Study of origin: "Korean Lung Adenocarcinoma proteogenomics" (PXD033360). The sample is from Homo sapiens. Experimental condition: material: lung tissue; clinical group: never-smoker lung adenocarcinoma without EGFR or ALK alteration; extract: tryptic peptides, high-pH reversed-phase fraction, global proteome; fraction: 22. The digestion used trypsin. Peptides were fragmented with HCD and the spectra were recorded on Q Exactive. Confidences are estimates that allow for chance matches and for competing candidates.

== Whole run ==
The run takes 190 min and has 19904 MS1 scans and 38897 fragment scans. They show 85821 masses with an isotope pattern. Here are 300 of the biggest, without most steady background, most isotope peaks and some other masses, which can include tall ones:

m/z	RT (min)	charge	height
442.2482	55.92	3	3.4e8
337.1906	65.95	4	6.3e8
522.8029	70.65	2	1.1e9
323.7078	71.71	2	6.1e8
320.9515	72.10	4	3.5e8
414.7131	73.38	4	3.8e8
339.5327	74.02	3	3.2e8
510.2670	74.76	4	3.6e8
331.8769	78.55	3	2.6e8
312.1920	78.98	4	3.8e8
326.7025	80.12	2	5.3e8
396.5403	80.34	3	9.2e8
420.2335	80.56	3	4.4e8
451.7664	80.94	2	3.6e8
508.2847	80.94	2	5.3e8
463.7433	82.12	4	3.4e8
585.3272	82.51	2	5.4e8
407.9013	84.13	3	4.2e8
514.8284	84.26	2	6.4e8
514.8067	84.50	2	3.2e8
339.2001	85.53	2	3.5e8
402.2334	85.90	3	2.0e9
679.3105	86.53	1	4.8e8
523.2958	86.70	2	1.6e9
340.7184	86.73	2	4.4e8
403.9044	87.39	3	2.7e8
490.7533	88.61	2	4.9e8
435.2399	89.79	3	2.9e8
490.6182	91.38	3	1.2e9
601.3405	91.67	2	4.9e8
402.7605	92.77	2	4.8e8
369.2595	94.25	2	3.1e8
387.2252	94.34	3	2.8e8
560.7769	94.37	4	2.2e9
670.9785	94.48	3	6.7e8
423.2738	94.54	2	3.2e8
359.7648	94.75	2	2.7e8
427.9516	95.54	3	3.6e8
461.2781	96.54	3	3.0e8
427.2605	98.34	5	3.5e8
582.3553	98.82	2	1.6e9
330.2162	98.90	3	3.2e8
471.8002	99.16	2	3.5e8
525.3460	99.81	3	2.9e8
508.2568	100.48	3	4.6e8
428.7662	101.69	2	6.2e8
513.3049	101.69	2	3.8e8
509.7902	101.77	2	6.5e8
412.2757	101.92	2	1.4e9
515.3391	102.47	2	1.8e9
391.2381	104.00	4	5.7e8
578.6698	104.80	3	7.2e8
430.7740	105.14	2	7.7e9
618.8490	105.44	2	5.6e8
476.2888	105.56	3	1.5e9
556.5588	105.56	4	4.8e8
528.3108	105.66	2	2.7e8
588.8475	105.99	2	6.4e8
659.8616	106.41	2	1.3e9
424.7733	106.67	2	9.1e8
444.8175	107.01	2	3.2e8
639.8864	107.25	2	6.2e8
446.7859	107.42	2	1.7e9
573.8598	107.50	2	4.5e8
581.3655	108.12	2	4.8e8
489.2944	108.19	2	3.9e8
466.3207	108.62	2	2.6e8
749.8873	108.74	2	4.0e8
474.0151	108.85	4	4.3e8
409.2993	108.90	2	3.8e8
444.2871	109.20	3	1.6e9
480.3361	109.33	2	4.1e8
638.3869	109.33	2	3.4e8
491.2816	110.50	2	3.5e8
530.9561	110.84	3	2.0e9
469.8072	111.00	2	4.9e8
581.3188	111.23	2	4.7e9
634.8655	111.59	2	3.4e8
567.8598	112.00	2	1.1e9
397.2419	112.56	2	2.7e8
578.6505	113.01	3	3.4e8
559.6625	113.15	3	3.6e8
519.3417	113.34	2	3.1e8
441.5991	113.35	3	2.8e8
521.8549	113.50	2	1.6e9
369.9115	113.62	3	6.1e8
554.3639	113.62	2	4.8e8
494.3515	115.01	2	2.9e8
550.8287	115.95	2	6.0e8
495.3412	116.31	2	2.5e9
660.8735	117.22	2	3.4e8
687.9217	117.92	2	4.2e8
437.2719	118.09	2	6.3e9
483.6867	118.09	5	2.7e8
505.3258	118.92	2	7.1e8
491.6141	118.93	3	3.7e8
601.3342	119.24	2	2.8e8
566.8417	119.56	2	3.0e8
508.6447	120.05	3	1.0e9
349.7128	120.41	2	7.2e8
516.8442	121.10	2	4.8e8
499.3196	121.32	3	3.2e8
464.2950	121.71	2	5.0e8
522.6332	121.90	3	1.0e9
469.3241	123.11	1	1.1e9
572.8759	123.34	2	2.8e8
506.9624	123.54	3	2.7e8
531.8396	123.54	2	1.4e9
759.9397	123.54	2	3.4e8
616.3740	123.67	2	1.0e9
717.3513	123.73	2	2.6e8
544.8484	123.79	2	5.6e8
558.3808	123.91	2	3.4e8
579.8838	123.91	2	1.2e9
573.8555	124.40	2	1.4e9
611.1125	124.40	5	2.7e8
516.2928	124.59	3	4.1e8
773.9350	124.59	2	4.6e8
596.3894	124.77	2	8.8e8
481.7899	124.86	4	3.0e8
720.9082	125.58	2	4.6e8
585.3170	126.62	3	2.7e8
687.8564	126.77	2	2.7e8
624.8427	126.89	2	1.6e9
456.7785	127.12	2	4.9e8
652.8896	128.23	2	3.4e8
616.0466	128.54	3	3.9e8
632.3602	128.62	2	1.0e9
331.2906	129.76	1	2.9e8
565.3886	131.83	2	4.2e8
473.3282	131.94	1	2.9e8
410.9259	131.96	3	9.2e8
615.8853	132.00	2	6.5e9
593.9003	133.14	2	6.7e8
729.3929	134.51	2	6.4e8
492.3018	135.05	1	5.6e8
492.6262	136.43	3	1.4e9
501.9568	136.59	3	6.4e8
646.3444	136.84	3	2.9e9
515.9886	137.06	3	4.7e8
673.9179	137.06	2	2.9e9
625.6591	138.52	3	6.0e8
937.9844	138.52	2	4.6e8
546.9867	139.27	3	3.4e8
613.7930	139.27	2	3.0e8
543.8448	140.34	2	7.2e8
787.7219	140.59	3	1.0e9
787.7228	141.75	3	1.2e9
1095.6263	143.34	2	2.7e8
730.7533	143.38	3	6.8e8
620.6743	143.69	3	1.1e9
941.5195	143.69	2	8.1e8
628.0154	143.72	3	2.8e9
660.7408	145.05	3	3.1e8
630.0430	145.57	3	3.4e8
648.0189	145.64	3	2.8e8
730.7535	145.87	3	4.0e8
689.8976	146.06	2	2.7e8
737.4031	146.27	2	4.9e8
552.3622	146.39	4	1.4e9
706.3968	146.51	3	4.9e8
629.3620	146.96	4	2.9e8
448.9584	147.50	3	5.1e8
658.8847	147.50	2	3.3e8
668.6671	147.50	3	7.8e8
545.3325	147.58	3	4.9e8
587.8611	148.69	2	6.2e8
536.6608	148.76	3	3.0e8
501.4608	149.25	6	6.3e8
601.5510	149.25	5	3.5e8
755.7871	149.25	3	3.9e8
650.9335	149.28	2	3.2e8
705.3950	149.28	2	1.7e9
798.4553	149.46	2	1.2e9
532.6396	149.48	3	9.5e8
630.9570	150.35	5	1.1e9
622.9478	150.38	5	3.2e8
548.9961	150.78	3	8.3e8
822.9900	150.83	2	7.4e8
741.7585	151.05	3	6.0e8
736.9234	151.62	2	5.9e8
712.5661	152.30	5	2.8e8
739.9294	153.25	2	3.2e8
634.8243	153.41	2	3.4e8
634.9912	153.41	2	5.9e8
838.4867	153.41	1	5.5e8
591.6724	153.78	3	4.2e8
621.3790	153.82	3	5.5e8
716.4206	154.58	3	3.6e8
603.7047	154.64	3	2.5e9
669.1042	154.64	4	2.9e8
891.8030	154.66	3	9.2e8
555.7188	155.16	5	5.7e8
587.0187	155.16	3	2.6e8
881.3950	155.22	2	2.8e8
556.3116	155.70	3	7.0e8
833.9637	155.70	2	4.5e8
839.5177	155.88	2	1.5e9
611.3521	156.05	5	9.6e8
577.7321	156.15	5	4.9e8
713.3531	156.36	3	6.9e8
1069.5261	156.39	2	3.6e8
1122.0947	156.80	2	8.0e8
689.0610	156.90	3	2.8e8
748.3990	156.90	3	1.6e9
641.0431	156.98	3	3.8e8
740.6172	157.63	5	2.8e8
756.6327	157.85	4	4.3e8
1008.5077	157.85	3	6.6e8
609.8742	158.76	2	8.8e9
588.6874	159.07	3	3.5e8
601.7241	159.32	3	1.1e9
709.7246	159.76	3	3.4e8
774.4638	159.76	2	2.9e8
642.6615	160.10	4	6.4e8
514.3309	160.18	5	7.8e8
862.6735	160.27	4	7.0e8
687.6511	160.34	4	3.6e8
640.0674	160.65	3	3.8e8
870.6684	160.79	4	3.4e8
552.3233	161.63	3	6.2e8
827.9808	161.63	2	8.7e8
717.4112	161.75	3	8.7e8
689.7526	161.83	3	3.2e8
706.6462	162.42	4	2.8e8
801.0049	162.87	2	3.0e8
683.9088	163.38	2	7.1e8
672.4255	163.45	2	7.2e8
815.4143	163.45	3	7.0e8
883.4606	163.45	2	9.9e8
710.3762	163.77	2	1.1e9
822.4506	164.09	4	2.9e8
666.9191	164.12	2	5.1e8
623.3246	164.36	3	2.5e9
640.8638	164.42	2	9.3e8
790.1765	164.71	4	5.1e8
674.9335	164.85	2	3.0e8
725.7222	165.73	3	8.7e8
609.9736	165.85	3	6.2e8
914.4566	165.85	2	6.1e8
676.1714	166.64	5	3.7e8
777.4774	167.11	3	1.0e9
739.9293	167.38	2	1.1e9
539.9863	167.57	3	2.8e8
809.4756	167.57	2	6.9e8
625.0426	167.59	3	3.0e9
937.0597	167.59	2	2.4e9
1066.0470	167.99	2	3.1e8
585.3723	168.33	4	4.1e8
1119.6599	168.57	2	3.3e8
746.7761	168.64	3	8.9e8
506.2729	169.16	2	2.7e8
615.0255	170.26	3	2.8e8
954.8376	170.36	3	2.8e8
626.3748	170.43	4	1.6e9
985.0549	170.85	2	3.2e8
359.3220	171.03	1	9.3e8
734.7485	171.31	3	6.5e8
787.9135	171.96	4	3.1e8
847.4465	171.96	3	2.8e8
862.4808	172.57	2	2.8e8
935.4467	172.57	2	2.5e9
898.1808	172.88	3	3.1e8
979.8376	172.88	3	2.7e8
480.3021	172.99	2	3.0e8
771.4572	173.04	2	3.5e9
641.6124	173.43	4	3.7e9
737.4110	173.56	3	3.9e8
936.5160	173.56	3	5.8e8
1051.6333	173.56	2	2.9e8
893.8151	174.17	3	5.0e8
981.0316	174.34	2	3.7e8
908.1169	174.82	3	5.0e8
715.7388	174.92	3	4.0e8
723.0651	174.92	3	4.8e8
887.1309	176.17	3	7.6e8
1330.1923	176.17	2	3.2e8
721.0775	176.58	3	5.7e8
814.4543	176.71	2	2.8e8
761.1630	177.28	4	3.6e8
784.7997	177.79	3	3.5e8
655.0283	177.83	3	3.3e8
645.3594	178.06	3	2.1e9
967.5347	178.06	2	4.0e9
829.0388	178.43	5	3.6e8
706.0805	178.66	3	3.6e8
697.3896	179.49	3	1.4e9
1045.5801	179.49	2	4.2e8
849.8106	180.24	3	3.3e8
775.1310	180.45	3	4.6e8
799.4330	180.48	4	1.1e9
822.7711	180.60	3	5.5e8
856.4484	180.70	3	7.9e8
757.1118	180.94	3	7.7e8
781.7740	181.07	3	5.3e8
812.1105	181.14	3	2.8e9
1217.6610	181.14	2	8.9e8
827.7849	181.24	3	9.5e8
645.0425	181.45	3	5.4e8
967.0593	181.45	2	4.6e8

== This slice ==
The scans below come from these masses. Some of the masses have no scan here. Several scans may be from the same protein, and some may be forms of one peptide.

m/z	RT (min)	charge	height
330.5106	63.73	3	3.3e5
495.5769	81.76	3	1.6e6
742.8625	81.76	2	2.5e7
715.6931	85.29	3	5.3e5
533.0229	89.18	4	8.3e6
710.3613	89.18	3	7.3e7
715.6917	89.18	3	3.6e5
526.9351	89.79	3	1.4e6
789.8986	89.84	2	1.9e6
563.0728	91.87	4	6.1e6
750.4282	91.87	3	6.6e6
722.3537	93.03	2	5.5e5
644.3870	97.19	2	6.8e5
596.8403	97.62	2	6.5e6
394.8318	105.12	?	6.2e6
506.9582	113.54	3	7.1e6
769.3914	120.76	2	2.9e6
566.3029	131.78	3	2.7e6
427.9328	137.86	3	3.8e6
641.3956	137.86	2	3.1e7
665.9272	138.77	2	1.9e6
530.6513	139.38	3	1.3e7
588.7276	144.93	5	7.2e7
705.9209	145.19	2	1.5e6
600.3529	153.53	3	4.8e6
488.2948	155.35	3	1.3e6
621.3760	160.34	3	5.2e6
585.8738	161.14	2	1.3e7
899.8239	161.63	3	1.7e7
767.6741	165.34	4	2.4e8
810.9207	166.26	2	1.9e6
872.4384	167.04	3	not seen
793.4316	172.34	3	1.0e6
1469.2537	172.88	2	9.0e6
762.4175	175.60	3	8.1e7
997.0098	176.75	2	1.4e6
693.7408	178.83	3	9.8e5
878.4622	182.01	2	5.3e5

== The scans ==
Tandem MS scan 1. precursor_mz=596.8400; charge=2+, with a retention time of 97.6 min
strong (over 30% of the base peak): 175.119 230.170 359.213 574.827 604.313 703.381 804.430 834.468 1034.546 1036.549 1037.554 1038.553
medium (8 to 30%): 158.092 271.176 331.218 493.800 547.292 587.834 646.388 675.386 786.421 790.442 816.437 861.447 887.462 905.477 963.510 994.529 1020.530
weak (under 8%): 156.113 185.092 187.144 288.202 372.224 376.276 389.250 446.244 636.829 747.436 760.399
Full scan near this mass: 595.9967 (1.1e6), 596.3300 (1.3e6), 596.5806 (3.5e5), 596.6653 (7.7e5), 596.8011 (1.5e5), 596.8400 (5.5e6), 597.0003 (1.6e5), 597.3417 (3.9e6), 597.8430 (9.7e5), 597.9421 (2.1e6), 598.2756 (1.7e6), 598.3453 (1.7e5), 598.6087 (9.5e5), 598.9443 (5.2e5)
Peptide call: [TMT6plex]-ESTGVTTLR, 0.99
From: Solute carrier family 53 member 1 (XPR1, Q9UBH6)
Peak assignments: y1-NH3 (158.092), y1 (175.119), intact tag (230.170), y2-NH3 (271.176), y2 (288.202), a1 (331.218), b1 (359.213), y3-NH3 (372.224), y3 (389.250), b2 (446.244), b3 (547.292), precursor-H2O(2+) (587.834), b4 (604.313), y6 (646.388), a5 (675.386), b5 (703.381), y7 (747.436), b6-H2O (786.421), b6 (804.430), y8 (834.468), b7-H2O (887.462), b7 (905.477)

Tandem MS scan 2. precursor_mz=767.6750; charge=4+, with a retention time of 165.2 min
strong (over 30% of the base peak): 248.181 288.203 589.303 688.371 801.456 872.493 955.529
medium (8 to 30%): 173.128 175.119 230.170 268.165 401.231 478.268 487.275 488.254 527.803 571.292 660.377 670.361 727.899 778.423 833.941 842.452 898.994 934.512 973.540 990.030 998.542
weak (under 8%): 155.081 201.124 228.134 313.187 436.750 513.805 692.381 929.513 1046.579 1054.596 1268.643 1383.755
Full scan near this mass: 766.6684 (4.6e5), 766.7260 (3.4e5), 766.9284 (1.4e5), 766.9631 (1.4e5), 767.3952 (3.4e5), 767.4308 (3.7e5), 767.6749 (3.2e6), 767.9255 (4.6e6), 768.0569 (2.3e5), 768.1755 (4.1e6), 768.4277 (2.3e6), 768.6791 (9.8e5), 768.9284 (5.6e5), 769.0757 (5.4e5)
Peptide call: no reliable match

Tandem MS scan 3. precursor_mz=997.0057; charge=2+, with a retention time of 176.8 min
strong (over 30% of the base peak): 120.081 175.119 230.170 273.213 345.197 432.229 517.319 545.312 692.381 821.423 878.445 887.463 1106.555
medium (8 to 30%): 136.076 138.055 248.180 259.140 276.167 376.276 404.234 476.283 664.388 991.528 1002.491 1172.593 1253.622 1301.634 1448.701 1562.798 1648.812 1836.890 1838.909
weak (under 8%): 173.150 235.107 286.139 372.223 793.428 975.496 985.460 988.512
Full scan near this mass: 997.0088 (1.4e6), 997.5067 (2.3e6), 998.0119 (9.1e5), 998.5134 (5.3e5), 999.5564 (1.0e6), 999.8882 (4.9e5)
Peptide call: [TMT6plex]-DSLFEGIDFYTSITR, 0.99
From: Heat shock 70 kDa protein 1A (HSPA1A, P0DMV8)
Peak assignments: imm. F (120.081), imm. Y (136.076), y1 (175.119), intact tag (230.170), y2-NH3 (259.140), y2 (276.167), internal GID (286.139), b1 (345.197), y3-NH3 (372.223), a2 (404.234), b2 (432.229), y4 (476.283), a3 (517.319), b3 (545.312), a4 (664.388), b4 (692.381), a5 (793.428), b5 (821.423), b6 (878.445), y7 (887.463), y8-NH3 (985.460), b7 (991.528), y8 (1002.491), b8 (1106.555), y10 (1172.593), b9 (1253.622), y11 (1301.634), y12 (1448.701), y14 (1648.812)

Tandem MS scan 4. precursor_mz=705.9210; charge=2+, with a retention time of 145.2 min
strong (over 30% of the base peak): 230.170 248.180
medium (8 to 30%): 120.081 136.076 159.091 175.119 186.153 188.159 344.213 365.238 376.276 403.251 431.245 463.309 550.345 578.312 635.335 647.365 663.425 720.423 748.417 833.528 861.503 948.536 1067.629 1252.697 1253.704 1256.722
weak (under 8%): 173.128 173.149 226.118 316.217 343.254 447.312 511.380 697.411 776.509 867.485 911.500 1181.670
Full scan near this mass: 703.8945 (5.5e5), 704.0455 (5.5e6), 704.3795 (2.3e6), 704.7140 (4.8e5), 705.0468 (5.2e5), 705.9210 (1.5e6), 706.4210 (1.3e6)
Peptide call: [TMT6plex]-NSFGILSSK[TMT6plex], 0.99
From: Transcription factor Sp2 (SP2, Q02086)
Peak assignments: imm. F (120.081), intact tag (230.170), a1 (316.217), b1 (344.213), y1 (376.276), a2 (403.251), b2 (431.245), y2 (463.309), y3 (550.345), b3 (578.312), b4 (635.335), y4 (663.425), precursor-NH3(2+) (697.411), a5 (720.423), b5 (748.417), y5 (776.509), y6 (833.528), b6 (861.503), b7 (948.536), y8 (1067.629)

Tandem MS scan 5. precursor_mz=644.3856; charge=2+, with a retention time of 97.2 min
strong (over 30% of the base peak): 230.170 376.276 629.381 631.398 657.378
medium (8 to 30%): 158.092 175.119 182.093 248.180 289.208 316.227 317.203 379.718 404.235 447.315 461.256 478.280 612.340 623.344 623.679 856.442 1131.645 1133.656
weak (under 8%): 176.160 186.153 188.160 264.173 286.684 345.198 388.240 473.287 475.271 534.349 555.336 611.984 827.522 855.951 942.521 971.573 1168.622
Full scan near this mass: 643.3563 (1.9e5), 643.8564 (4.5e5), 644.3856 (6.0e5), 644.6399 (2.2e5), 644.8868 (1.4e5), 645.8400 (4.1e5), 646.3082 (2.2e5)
Peptide call: [TMT6plex]-SSGPVPSAK[TMT6plex], 0.99
From: Neuron navigator 1 (NAV1, Q8NEY1)
Peak assignments: intact tag (230.170), a1 (289.208), b1 (317.203), y1 (376.276), b2 (404.235), y2 (447.315), b3 (461.256), y3 (534.349), a5 (629.381), y4 (631.398), b5 (657.378), y6 (827.522), y8 (971.573)

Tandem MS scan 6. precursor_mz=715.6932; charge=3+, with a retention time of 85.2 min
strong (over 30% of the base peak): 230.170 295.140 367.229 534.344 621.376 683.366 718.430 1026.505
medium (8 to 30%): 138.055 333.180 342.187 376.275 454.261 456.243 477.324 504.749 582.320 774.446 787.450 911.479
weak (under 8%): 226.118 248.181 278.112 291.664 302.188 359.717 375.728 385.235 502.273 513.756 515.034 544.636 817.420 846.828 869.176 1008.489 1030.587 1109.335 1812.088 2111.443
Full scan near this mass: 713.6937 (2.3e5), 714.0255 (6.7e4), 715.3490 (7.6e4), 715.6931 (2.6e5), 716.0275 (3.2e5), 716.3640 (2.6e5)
Peptide call: [TMT6plex]-HSQTIDDP[Oxidation]QC[Carbamidomethyl]PSGTK[TMT6plex], 0.75
From: Collagen alpha-1(IV) chain (COL4A1, P02462), if the peptide is right
Peak assignments: intact tag (230.170), b3(2+) (291.664), y4-H2O(2+) (302.188), b4-H2O(2+) (333.180), b4(2+) (342.187), y5(2+) (359.717), b1 (367.229), y1 (376.275), b2 (454.261), b6(2+) (456.243), y2 (477.324), b7-H2O(2+) (504.749), b7(2+) (513.756), y3 (534.344), b3 (582.320), y4 (621.376), b4 (683.366), y5 (718.430), b6 (911.479), b7-H2O (1008.489), b7 (1026.505)

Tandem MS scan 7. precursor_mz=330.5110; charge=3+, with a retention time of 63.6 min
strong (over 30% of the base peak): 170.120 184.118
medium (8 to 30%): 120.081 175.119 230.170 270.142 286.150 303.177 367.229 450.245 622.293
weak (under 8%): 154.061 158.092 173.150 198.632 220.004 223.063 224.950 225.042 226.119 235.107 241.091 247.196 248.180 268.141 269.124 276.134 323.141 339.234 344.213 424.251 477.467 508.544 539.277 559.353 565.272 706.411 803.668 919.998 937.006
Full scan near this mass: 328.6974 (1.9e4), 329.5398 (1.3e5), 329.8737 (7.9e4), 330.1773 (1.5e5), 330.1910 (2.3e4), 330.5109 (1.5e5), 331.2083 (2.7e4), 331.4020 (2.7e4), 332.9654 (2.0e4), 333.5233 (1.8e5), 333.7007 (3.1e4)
Peptide call: [TMT6plex]-HATGAM[Oxidation]R via the M+1 peak, 0.85
From: Plakophilin-3 (PKP3, Q9Y446)
Peak assignments: y1-NH3 (158.092), y1 (175.119), b1(2+) (184.118), intact tag (230.170), y5(2+) (276.134), a1 (339.234), b1 (367.229), y6 (622.293)

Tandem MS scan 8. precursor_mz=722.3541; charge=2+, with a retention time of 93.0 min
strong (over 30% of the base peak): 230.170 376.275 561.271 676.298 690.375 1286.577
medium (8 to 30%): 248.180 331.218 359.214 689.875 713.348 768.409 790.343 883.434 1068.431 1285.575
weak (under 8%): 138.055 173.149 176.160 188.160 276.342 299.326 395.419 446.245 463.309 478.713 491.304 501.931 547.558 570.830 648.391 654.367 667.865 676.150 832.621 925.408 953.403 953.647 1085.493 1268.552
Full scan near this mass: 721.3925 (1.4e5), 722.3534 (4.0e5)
Peptide call: [TMT6plex]-ESDDNYDK[TMT6plex], 0.99
From: O-phosphoseryl-tRNA(Sec) selenium transferase (SEPSECS, Q9HD40)
Peak assignments: intact tag (230.170), a1 (331.218), b1 (359.214), y1 (376.275), b2 (446.245), y2 (491.304), b3 (561.271), y3 (654.367), b4 (676.298), precursor-H2O(2+) (713.348), y4 (768.409), b5 (790.343), y5 (883.434), a6 (925.408), b6 (953.403), b7 (1068.431), y7 (1085.493)

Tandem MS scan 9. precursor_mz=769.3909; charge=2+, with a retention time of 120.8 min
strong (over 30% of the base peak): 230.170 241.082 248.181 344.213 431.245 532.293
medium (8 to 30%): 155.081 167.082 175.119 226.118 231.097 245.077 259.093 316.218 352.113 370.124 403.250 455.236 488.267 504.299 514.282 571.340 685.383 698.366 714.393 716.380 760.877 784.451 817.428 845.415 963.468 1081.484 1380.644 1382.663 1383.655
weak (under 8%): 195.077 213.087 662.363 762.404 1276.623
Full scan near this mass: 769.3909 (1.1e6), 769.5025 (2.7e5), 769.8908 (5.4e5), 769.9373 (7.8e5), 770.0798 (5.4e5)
Peptide call: [TMT6plex]-NINNVC[Carbamidomethyl]NFASR, 0.99
From: Collagen alpha-1(IV) chain (COL4A1, P02462) (or a close relative)
Peak assignments: y1 (175.119), intact tag (230.170), a1 (316.218), b1 (344.213), b3 (571.340), b4 (685.383), precursor-NH3(2+) (760.877), b5 (784.451), y9 (1081.484), b9 (1276.623)

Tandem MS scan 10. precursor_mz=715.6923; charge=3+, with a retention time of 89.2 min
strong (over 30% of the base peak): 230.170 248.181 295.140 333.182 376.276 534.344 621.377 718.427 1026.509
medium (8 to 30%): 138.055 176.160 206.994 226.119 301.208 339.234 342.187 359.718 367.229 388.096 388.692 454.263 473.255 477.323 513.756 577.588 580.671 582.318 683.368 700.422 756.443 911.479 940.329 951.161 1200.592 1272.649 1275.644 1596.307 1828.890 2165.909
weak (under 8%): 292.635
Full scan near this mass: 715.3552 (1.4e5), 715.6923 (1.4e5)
Peptide call: [TMT6plex]-HSQTIDDP[Oxidation]QC[Carbamidomethyl]PSGTK[TMT6plex], 0.75
From: Collagen alpha-1(IV) chain (COL4A1, P02462), if the peptide is right
Peak assignments: intact tag (230.170), b4-H2O(2+) (333.182), a1 (339.234), b4(2+) (342.187), y5(2+) (359.718), b1 (367.229), y1 (376.276), b2 (454.263), y2 (477.323), b7(2+) (513.756), y3 (534.344), b3 (582.318), y4 (621.377), b4 (683.368), y5-H2O (700.422), y5 (718.427), b6 (911.479), b7 (1026.509)

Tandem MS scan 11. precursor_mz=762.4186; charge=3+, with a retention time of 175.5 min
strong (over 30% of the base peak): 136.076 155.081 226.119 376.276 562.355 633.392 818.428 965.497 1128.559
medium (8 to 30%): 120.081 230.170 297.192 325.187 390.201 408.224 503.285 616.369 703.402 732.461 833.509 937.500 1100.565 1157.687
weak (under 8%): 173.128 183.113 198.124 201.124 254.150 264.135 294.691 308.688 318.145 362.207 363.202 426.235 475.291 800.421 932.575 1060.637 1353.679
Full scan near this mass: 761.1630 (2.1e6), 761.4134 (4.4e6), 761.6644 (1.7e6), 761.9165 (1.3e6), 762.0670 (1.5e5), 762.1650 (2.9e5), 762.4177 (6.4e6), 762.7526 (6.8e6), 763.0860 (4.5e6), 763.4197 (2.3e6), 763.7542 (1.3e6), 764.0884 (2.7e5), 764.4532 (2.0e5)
Peptide call: [TMT6plex]-C[Carbamidomethyl]LISDFYPGAVTVAWK[TMT6plex], 0.99
From: Immunoglobulin lambda constant 2 (IGLC2, P0DOY2) (or a close relative)
Peak assignments: imm. F (120.081), imm. Y (136.076), internal PG (155.081), internal IS-CO (173.128), internal IS-H2O (183.113), internal IS (201.124), internal PGA (226.119), intact tag (230.170), y3-NH3(2+) (308.688), internal YPG (318.145), internal PGAV (325.187), a1 (362.207), y1 (376.276), b1 (390.201), internal PGAVT (426.235), a2 (475.291), b2 (503.285), y2 (562.355), b3 (616.369), y3 (633.392), b4 (703.402), y4 (732.461), b5-H2O (800.421), b5 (818.428), y5 (833.509), y6 (932.575), a6 (937.500), b6 (965.497), y8 (1060.637), a7 (1100.565), b7 (1128.559), y9 (1157.687), b10 (1353.679)

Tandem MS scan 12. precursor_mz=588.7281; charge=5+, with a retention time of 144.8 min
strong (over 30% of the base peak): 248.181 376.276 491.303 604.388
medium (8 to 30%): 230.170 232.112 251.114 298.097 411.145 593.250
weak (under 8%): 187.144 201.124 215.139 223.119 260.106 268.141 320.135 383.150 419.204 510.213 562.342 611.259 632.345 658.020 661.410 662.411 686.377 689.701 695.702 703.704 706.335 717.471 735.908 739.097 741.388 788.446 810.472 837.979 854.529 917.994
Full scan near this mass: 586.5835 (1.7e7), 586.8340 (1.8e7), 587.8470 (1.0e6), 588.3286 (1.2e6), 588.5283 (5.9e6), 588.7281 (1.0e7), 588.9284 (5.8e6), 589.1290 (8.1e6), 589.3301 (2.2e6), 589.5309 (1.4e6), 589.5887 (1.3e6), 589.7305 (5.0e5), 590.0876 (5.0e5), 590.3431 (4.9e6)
Peptide call: unidentified

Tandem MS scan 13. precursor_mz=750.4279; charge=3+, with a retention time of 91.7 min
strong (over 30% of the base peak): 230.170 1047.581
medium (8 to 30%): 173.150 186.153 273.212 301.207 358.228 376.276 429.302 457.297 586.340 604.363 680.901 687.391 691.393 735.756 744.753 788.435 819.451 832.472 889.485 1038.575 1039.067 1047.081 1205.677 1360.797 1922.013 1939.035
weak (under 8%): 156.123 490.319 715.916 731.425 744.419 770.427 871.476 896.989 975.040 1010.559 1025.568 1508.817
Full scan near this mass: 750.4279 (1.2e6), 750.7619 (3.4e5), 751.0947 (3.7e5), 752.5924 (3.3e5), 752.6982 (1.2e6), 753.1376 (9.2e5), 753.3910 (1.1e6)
Peptide call: [TMT6plex]-AGVETTTPSK[TMT6plex]QSNNK[TMT6plex], 0.99
From: Immunoglobulin lambda constant 2 (IGLC2, P0DOY2) (or a close relative)
Peak assignments: intact tag (230.170), a1 (273.212), b1 (301.207), b2 (358.228), y1 (376.276), a3 (429.302), b3 (457.297), y2 (490.319), b4 (586.340), y3 (604.363), y8(2+) (680.901), b5 (687.391), y4 (691.393), b10(2+) (715.916), y9(2+) (731.425), precursor-H2O(3+) (744.419), precursor-NH3(3+) (744.753), b6-H2O (770.427), b6 (788.435), y5 (819.451), y11(2+) (832.472), b7-H2O (871.476), b7 (889.485), y12(2+) (896.989), y14(2+) (975.040), y8 (1360.797)

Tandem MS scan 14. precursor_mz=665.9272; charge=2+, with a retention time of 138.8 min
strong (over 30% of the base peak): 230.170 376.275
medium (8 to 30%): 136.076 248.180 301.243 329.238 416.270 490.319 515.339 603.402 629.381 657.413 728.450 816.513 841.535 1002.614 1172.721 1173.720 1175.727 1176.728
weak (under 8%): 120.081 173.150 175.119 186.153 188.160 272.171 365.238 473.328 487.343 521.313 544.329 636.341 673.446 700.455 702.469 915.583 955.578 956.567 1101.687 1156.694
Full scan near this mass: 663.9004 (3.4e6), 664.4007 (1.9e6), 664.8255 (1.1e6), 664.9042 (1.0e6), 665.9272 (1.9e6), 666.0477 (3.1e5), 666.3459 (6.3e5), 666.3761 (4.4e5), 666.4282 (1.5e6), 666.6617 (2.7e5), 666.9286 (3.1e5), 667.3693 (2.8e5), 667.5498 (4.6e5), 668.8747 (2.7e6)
Peptide call: [TMT6plex]-VSVNVLNK[TMT6plex], 0.99
From: SID1 transmembrane family member 2 (SIDT2, Q8NBJ9)
Peak assignments: intact tag (230.170), a1 (301.243), b1 (329.238), y1 (376.275), b2 (416.270), a3 (487.343), y2 (490.319), b3 (515.339), y3 (603.402), b4 (629.381), precursor-NH3(2+) (657.413), a5 (700.455), y4 (702.469), b5 (728.450), y5 (816.513), b6 (841.535), y6 (915.583), b7 (955.578), y7 (1002.614)

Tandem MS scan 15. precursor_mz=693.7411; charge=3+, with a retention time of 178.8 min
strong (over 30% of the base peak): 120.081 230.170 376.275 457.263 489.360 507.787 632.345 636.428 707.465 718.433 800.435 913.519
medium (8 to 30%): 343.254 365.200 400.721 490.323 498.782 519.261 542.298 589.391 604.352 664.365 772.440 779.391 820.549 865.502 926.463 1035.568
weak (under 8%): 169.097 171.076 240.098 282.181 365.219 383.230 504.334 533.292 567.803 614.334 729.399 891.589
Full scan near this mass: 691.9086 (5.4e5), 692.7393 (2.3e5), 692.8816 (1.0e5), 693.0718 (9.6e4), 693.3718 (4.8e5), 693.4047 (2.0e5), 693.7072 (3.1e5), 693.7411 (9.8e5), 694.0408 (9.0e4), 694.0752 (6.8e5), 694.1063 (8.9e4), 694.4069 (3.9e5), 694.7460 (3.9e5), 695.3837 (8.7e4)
Peptide call: [TMT6plex]-DSSLPALTSSALAFLK[TMT6plex], 0.99
From: Zinc finger FYVE domain-containing protein 26 (ZFYVE26, Q68DK2)
Peak assignments: imm. F (120.081), internal PA (169.097), intact tag (230.170), internal LPA (282.181), y1 (376.275), internal PALT (383.230), y2 (489.360), b3 (519.261), a4 (604.352), b4-H2O (614.334), b4 (632.345), y3 (636.428), y4 (707.465), b5 (729.399), a6 (772.440), b6 (800.435), y5 (820.549), y6 (891.589), b7 (913.519)

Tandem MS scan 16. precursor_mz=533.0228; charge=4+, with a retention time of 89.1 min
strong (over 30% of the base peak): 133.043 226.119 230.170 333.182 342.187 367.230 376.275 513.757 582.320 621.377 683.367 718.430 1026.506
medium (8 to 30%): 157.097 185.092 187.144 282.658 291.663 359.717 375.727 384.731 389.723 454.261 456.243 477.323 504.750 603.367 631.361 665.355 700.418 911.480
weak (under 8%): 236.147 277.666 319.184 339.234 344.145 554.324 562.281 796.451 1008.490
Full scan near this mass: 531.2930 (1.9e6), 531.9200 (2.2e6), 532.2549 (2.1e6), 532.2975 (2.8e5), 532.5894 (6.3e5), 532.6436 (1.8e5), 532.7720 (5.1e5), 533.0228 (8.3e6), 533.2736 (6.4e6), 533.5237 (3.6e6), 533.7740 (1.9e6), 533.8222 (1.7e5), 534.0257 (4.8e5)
Peptide call: [TMT6plex]-HSQTIDDPQC[Carbamidomethyl]PSGTK[TMT6plex], 0.99
From: Collagen alpha-1(IV) chain (COL4A1, P02462)
Peak assignments: imm. C(cam) (133.043), internal PS-CO (157.097), internal PS (185.092), internal PQ (226.119), intact tag (230.170), b3-H2O(2+) (282.658), b3(2+) (291.663), b4-H2O(2+) (333.182), a1 (339.234), b4(2+) (342.187), internal IDD (344.145), y5(2+) (359.717), b1 (367.230), y1 (376.275), b5-H2O(2+) (389.723), b2 (454.261), b6(2+) (456.243), y2 (477.323), b7-H2O(2+) (504.750), b7(2+) (513.757), a3 (554.324), b8(2+) (562.281), b3 (582.320), y4-H2O (603.367), y4 (621.377), b4-H2O (665.355), b4 (683.367), y5-H2O (700.418), y5 (718.430), b5 (796.451), b6 (911.480), b7-H2O (1008.490), b7 (1026.506)

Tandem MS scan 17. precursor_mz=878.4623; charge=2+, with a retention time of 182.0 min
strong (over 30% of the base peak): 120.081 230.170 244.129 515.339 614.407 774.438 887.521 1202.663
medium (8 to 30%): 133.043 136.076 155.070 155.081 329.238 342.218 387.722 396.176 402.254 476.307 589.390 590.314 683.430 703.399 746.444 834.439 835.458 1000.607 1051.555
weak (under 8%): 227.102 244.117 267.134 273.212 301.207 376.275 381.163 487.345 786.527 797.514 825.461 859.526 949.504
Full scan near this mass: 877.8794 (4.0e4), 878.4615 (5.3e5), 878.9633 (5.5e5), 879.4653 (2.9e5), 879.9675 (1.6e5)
Peptide call: [TMT6plex]-ATLVC[Carbamidomethyl]LISDFYPGA, 0.99
From: Immunoglobulin lambda constant 2 (IGLC2, P0DOY2) (or a close relative)
Peak assignments: imm. F (120.081), imm. C(cam) (133.043), imm. Y (136.076), internal PG (155.081), intact tag (230.170), y3 (244.129), a1 (273.212), b1 (301.207), b2 (402.254), a3 (487.345), b3 (515.339), b4 (614.407), a5 (746.444), b5 (774.438), a6 (859.526), b6 (887.521), b7 (1000.607), b9 (1202.663)

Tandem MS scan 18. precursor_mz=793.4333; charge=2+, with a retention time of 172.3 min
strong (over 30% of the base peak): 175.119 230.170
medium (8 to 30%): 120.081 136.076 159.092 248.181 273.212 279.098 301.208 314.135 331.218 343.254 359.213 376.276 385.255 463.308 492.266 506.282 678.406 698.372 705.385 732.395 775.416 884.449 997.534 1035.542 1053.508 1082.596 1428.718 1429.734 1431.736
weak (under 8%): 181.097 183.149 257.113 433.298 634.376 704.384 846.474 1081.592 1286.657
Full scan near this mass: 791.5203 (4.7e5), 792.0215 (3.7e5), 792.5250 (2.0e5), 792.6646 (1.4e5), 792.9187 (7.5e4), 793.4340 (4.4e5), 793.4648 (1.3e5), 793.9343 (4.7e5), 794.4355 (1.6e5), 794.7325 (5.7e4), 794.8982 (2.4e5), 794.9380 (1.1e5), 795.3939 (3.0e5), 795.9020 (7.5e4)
Peptide call: [TMT6plex]-AYSFWLATIER, 0.99
From: Collagen alpha-1(IV) chain (COL4A1, P02462)
Peak assignments: imm. F (120.081), imm. Y (136.076), imm. W (159.092), y1 (175.119), intact tag (230.170), a1 (273.212), b1 (301.208), b4 (698.372), b5 (884.449), b6 (997.534)

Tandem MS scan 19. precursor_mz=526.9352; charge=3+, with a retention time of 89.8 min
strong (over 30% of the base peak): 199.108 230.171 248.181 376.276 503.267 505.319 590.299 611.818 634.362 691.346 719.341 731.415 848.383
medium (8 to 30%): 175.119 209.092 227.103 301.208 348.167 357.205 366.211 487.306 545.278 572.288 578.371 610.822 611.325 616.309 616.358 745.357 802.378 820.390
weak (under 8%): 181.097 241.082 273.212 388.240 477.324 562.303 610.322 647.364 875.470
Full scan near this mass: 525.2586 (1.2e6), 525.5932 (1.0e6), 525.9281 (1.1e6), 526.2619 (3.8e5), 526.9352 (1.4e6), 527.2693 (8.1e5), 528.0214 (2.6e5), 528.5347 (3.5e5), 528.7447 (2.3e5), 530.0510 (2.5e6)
Peptide call: [TMT6plex]-ASDSEEPEEK[TMT6plex], 0.99
From: Endoplasmic reticulum junction formation protein lunapark (LNPK, Q9C0E8)
Peak assignments: internal EP-CO (199.108), internal EP-H2O (209.092), internal EP (227.103), intact tag (230.171), a1 (273.212), b1 (301.208), y4-H2O(2+) (357.205), y4(2+) (366.211), y1 (376.276), b2 (388.240), y2-H2O (487.306), b3 (503.267), y2 (505.319), a4 (562.303), b4-H2O (572.288), b4 (590.299), y3 (634.362), a5 (691.346), b5 (719.341), y4 (731.415), a6 (820.390), b6 (848.383)

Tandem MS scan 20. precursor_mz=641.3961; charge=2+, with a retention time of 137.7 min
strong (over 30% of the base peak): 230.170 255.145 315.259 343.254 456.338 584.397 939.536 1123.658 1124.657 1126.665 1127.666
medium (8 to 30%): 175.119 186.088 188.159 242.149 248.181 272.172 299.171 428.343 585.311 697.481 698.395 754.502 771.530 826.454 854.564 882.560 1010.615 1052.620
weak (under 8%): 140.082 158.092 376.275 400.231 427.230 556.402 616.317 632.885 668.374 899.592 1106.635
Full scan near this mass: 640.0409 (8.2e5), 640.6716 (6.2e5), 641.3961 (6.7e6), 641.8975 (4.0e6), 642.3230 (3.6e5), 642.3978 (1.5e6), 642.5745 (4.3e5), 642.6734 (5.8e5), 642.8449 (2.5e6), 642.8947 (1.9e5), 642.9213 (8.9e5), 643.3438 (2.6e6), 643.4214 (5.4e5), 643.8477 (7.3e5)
Peptide call: [TMT6plex]-LLQLGQQPR, 0.99
From: Plakophilin-3 (PKP3, Q9Y446)
Peak assignments: y1-NH3 (158.092), y1 (175.119), internal GQ (186.088), intact tag (230.170), internal LQ (242.149), y2-NH3 (255.145), y2 (272.172), internal QLG (299.171), a1 (315.259), b1 (343.254), y3 (400.231), internal QLGQ (427.230), a2 (428.343), b2 (456.338), a3 (556.402), b3 (584.397), y5 (585.311), precursor-NH3(2+) (632.885), b4 (697.481), y6 (698.395), b5 (754.502), y7 (826.454), a6 (854.564), b6 (882.560), y8 (939.536), b7 (1010.615)

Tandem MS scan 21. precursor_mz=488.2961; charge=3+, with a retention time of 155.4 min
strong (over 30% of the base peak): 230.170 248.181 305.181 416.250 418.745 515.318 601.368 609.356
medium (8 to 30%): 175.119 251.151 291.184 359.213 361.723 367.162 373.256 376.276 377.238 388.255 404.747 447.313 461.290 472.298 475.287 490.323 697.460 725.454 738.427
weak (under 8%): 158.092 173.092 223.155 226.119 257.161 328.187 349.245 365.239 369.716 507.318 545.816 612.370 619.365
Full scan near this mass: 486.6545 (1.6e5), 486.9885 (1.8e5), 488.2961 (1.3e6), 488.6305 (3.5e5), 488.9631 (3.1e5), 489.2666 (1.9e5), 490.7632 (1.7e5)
Peptide call: [TMT6plex]-WVPLHLDVVR, 0.99
From: La-related protein 1B (LARP1B, Q659C4)
Peak assignments: y1-NH3 (158.092), y1 (175.119), intact tag (230.170), y2-NH3 (257.161), internal LDV (328.187), y6(2+) (369.716), y3 (373.256), a1 (388.255), b1 (416.250), internal PLHL (461.290), b2 (515.318), b7(2+) (545.816), y5 (601.368), b3 (612.370), a4 (697.460), b4 (725.454), y6 (738.427)

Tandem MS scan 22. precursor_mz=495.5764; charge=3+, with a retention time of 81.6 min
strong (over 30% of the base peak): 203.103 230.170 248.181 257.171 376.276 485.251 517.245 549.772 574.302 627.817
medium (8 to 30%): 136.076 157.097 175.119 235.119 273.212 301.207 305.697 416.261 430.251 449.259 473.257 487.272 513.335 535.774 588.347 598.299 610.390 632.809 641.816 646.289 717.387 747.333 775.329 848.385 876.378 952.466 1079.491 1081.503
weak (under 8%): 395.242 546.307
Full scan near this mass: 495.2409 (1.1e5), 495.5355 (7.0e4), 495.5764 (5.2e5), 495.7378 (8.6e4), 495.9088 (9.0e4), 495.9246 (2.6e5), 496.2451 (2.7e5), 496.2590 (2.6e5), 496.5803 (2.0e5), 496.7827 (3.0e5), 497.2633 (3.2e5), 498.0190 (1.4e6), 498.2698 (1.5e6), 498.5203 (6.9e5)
Peptide call: [TMT6plex]-AEGPGRGDEPSPS, 0.99
From: ATPase family AAA domain-containing protein 3A (ATAD3A, Q9NVI7)
Peak assignments: y2 (203.103), intact tag (230.170), a1 (273.212), b1 (301.207), b2 (430.251), b8(2+) (485.251), b3 (487.272), b9(2+) (549.772), b10(2+) (598.299), b11-H2O(2+) (632.809), b11(2+) (641.816), b8-NH3 (952.466), b9-NH3 (1081.503)

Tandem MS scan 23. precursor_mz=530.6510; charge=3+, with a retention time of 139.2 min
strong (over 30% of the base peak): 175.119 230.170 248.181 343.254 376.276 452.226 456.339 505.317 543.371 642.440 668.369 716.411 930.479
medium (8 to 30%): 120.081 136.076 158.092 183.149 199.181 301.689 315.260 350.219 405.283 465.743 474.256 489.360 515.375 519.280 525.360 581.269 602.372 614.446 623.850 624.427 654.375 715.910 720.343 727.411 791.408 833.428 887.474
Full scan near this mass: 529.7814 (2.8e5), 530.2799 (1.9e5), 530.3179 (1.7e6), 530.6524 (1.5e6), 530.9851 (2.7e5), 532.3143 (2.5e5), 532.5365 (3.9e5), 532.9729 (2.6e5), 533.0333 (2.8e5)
Peptide call: [TMT6plex]-LLSVPLREGYGR via the M+1 peak, 0.99
From: Apoptosis-associated speck-like protein containing a CARD (PYCARD, Q9ULZ3)
Peak assignments: imm. Y (136.076), y1-NH3 (158.092), y1 (175.119), intact tag (230.170), a1 (315.260), b1 (343.254), y4 (452.226), b2 (456.339), y8-NH3(2+) (465.743), y8(2+) (474.256), a3 (515.375), b3-H2O (525.360), b3 (543.371), y5 (581.269), a4 (614.446), y11(2+) (623.850), b4-H2O (624.427), b4 (642.440), y6-NH3 (720.343), y7-NH3 (833.428), y8-NH3 (930.479)

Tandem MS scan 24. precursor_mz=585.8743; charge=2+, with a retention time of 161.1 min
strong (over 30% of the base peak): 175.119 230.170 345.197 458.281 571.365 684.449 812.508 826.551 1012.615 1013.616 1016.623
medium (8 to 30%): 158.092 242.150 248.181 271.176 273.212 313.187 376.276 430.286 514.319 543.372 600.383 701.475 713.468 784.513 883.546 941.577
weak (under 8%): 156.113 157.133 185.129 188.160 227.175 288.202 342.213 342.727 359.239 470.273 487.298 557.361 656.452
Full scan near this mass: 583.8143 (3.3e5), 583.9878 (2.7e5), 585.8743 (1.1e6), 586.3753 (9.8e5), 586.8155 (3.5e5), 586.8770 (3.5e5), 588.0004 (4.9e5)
Peptide call: [TMT6plex]-DLLLQALR, 0.99
From: Apoptosis-associated speck-like protein containing a CARD (PYCARD, Q9ULZ3)
Peak assignments: internal AL-CO (157.133), y1-NH3 (158.092), y1 (175.119), internal AL (185.129), internal LL (227.175), intact tag (230.170), internal LQ (242.150), y2-NH3 (271.176), y2 (288.202), internal LQA (313.187), y3-NH3 (342.213), b1 (345.197), y3 (359.239), a2 (430.286), b2 (458.281), y4-NH3 (470.273), y4 (487.298), a3 (543.372), b3 (571.365), y5 (600.383), a4 (656.452), b4 (684.449), y6 (713.468), a5 (784.513), b5 (812.508), y7 (826.551), b6 (883.546)

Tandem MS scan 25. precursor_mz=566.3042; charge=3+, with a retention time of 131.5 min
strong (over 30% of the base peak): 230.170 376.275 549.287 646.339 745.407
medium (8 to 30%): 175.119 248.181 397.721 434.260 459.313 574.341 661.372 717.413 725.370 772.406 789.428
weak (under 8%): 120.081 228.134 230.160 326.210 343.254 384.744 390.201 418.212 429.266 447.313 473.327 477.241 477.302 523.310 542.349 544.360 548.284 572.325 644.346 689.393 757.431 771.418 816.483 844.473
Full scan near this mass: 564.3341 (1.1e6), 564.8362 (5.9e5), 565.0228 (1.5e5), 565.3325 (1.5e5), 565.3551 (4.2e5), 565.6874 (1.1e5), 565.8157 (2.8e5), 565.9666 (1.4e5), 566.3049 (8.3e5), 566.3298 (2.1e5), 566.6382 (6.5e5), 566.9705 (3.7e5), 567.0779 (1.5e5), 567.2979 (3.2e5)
Peptide call: [TMT6plex]-FGDPVVQSDM[Oxidation]K[TMT6plex], 0.99
From: Heat shock 70 kDa protein 1A (HSPA1A, P0DMV8)
Peak assignments: imm. F (120.081), internal VQ (228.134), intact tag (230.170), y1 (376.275), y5-H2O(2+) (418.212), b2 (434.260), y2-CH4SO (459.313), y2 (523.310), b3 (549.287), y3-CH4SO (574.341), b4 (646.339), y4-CH4SO (661.372), a5 (717.413), y4 (725.370), b5 (745.407), y5-CH4SO (789.428), a6 (816.483), b6 (844.473)

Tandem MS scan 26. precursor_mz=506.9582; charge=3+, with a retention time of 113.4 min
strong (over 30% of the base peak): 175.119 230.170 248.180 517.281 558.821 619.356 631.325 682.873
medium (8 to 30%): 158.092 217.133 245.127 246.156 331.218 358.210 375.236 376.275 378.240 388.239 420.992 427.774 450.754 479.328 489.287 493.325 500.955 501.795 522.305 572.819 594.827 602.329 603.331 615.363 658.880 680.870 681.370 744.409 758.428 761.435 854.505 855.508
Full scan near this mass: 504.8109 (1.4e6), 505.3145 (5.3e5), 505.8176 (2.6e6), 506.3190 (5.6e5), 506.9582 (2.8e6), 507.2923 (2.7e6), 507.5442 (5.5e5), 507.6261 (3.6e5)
Peptide call: [TMT6plex]-TGENIRPFISR, 0.99
From: Collagen alpha-1(IV) chain (COL4A1, P02462)
Peak assignments: y1-NH3 (158.092), y1 (175.119), intact tag (230.170), y2-NH3 (245.127), b1 (331.218), y3-NH3 (358.210), y3 (375.236), b2 (388.239), b6(2+) (450.754), a3 (489.287), precursor-H2O(3+) (500.955), y8(2+) (501.795), b3 (517.281), y4 (522.305), b8(2+) (572.819), y10(2+) (594.827), y5-NH3 (602.329), a4 (603.331), y5 (619.356), b4 (631.325), b5 (744.409), y6-NH3 (758.428)

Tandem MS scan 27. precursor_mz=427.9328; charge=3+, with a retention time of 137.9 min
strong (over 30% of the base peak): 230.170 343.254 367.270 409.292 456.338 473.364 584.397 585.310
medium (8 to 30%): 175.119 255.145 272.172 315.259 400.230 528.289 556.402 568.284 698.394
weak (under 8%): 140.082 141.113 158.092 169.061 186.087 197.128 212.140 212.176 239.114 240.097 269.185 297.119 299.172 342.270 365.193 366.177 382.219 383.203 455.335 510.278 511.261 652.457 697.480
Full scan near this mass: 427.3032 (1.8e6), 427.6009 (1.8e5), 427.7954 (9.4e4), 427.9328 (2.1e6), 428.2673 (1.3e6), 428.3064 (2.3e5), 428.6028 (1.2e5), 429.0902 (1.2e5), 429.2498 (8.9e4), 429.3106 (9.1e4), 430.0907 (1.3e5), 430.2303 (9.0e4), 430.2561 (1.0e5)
Same neutral mass as scan 20, at another charge and at about the same time. Shared peaks include that scan's b2, b3, b4, y1, y2, y3, y5 and y6.
Peptide call: [TMT6plex]-LLQLGQQPR, 0.99
From: Plakophilin-3 (PKP3, Q9Y446)
Peak assignments: y1-NH3 (158.092), y1 (175.119), internal GQ (186.087), intact tag (230.170), y2-NH3 (255.145), y2 (272.172), internal QLG (299.172), a1 (315.259), b1 (343.254), y3-H2O (382.219), y3-NH3 (383.203), y3 (400.230), b2 (456.338), y4-H2O (510.278), y4-NH3 (511.261), y4 (528.289), a3 (556.402), y5-NH3 (568.284), b3 (584.397), y5 (585.310), b4 (697.480), y6 (698.394)

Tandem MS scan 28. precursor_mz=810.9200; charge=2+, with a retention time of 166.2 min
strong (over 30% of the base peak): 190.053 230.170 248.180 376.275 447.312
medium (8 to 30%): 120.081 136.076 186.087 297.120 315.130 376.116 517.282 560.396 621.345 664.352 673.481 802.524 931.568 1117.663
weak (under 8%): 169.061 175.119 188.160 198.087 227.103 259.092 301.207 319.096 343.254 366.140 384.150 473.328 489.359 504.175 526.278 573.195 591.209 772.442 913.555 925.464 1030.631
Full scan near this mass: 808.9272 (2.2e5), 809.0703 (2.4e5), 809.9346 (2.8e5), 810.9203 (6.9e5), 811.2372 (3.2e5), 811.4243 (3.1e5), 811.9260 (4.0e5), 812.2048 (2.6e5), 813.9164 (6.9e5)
Peptide call: [Acetyl]-M[Oxidation]EGQSVEELLAK[TMT6plex], 0.99
From: Ribosome biogenesis regulatory protein homolog (RRS1, Q15050)
Peak assignments: internal GQ (186.087), b1 (190.053), intact tag (230.170), internal EE (259.092), internal EGQ-H2O (297.120), internal EGQ (315.130), b2 (319.096), b3 (376.116), y1 (376.275), y2 (447.312), b4 (504.175), y3 (560.396), b5-H2O (573.195), b5 (591.209), y4 (673.481), y5 (802.524), y6-H2O (913.555), y6 (931.568), y7 (1030.631), y8 (1117.663)

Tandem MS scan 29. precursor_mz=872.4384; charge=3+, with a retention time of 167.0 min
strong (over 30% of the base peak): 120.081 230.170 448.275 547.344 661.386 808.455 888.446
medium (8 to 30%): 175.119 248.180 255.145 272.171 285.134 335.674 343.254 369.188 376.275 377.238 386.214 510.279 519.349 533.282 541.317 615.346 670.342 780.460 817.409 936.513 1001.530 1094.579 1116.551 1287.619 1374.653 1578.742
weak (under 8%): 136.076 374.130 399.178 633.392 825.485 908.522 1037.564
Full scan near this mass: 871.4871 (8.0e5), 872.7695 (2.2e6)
Peptide call: [TMT6plex]-FAVNFQTGFSGNDIAFHFNPR, 0.99
From: Galectin-9 (LGALS9, O00182)
Peak assignments: imm. F (120.081), y1 (175.119), intact tag (230.170), y2-NH3 (255.145), y2 (272.171), internal FH (285.134), y5(2+) (335.674), y3-NH3 (369.188), internal SGND (374.130), b1 (377.238), y3 (386.214), internal HFN (399.178), b2 (448.275), a3 (519.349), y4 (533.282), b3 (547.344), a4 (633.392), b4 (661.386), y5 (670.342), a5 (780.460), b5 (808.455), y6 (817.409), y7 (888.446), a6 (908.522), b6 (936.513), y8 (1001.530), b7 (1037.564), b8 (1094.579), y9 (1116.551), y11 (1287.619), y12 (1374.653), y14 (1578.742)

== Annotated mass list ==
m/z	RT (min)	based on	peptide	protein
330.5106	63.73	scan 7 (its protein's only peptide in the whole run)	[TMT6plex]-HATGAM[Oxidation]R via the M+1 peak	PKP3 (rests on one peptide)
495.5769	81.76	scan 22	[TMT6plex]-AEGPGRGDEPSPS	ATAD3A
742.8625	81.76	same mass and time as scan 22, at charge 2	[TMT6plex]-AEGPGRGDEPSPS	ATAD3A
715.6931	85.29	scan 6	[TMT6plex]-HSQTIDDP[Oxidation]QC[Carbamidomethyl]PSGTK[TMT6plex] (uncertain)	COL4A1, if the peptide is right
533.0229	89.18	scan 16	[TMT6plex]-HSQTIDDPQC[Carbamidomethyl]PSGTK[TMT6plex]	COL4A1
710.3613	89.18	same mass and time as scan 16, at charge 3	[TMT6plex]-HSQTIDDPQC[Carbamidomethyl]PSGTK[TMT6plex]	COL4A1
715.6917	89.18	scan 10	[TMT6plex]-HSQTIDDP[Oxidation]QC[Carbamidomethyl]PSGTK[TMT6plex] (uncertain)	COL4A1, if the peptide is right
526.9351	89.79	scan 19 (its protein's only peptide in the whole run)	[TMT6plex]-ASDSEEPEEK[TMT6plex]	LNPK (rests on one peptide)
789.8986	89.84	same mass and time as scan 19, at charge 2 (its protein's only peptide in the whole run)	[TMT6plex]-ASDSEEPEEK[TMT6plex]	LNPK (rests on one peptide)
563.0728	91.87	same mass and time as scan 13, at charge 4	[TMT6plex]-AGVETTTPSK[TMT6plex]QSNNK[TMT6plex]	IGLC2 (or a close relative)
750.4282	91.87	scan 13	[TMT6plex]-AGVETTTPSK[TMT6plex]QSNNK[TMT6plex]	IGLC2 (or a close relative)
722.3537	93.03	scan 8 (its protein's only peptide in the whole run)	[TMT6plex]-ESDDNYDK[TMT6plex]	SEPSECS (rests on one peptide)
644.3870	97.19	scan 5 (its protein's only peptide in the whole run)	[TMT6plex]-SSGPVPSAK[TMT6plex]	NAV1 (rests on one peptide)
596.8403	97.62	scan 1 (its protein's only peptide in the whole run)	[TMT6plex]-ESTGVTTLR	XPR1 (rests on one peptide)
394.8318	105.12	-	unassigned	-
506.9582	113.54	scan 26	[TMT6plex]-TGENIRPFISR	COL4A1
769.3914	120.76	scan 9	[TMT6plex]-NINNVC[Carbamidomethyl]NFASR	COL4A1 (or a close relative)
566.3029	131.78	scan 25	[TMT6plex]-FGDPVVQSDM[Oxidation]K[TMT6plex]	HSPA1A
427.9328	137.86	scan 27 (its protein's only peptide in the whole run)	[TMT6plex]-LLQLGQQPR	PKP3 (rests on one peptide)
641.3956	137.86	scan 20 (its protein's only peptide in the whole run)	[TMT6plex]-LLQLGQQPR	PKP3 (rests on one peptide)
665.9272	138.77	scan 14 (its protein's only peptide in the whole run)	[TMT6plex]-VSVNVLNK[TMT6plex]	SIDT2 (rests on one peptide)
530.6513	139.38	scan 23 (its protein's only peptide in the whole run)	[TMT6plex]-LLSVPLREGYGR via the M+1 peak	PYCARD (rests on one peptide)
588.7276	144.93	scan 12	unassigned	-
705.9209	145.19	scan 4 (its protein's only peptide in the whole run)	[TMT6plex]-NSFGILSSK[TMT6plex]	SP2 (rests on one peptide)
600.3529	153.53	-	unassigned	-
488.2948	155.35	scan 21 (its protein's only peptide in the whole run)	[TMT6plex]-WVPLHLDVVR	LARP1B (rests on one peptide)
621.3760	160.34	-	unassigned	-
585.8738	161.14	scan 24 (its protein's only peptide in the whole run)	[TMT6plex]-DLLLQALR	PYCARD (rests on one peptide)
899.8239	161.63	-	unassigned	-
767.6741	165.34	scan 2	unassigned	-
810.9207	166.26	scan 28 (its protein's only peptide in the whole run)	[Acetyl]-M[Oxidation]EGQSVEELLAK[TMT6plex]	RRS1 (rests on one peptide)
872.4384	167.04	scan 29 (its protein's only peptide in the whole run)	[TMT6plex]-FAVNFQTGFSGNDIAFHFNPR	LGALS9 (rests on one peptide)
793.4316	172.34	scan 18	[TMT6plex]-AYSFWLATIER	COL4A1
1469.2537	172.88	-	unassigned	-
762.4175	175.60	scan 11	[TMT6plex]-C[Carbamidomethyl]LISDFYPGAVTVAWK[TMT6plex]	IGLC2 (or a close relative)
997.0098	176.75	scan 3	[TMT6plex]-DSLFEGIDFYTSITR	HSPA1A
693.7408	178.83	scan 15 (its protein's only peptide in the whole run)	[TMT6plex]-DSSLPALTSSALAFLK[TMT6plex]	ZFYVE26 (rests on one peptide)
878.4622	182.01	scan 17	[TMT6plex]-ATLVC[Carbamidomethyl]LISDFYPGA	IGLC2 (or a close relative)

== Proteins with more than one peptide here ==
- Scans 3 and 25: 2 peptides of Heat shock 70 kDa protein 1A (HSPA1A, P0DMV8). These scans cover residues 78-88 and 285-299 of its 641 residues.
- Scans 7, 20 and 27: 2 peptides of Plakophilin-3 (PKP3, Q9Y446). These scans cover residues 54-62 and 380-386 of its 797 residues.
- Scans 9, 16, 18 and 26: 4 peptides of Collagen alpha-1(IV) chain (COL4A1, P02462). These scans cover residues 1451-1465, 1506-1516, 1537-1547 and 1628-1638 of its 1669 residues. 1 of the peptides could also come from a close relative. Scans 6 and 10 may belong here too.
- Scans 11, 13 and 17: 3 peptides of Immunoglobulin lambda constant 2 (IGLC2, P0DOY2). These scans cover residues 24-43 and 51-65 of its 106 residues. Each could also come from a close relative.
- Scans 23 and 24: 2 peptides of Apoptosis-associated speck-like protein containing a CARD (PYCARD, Q9ULZ3). These scans cover residues 27-38 and 175-182 of its 195 residues.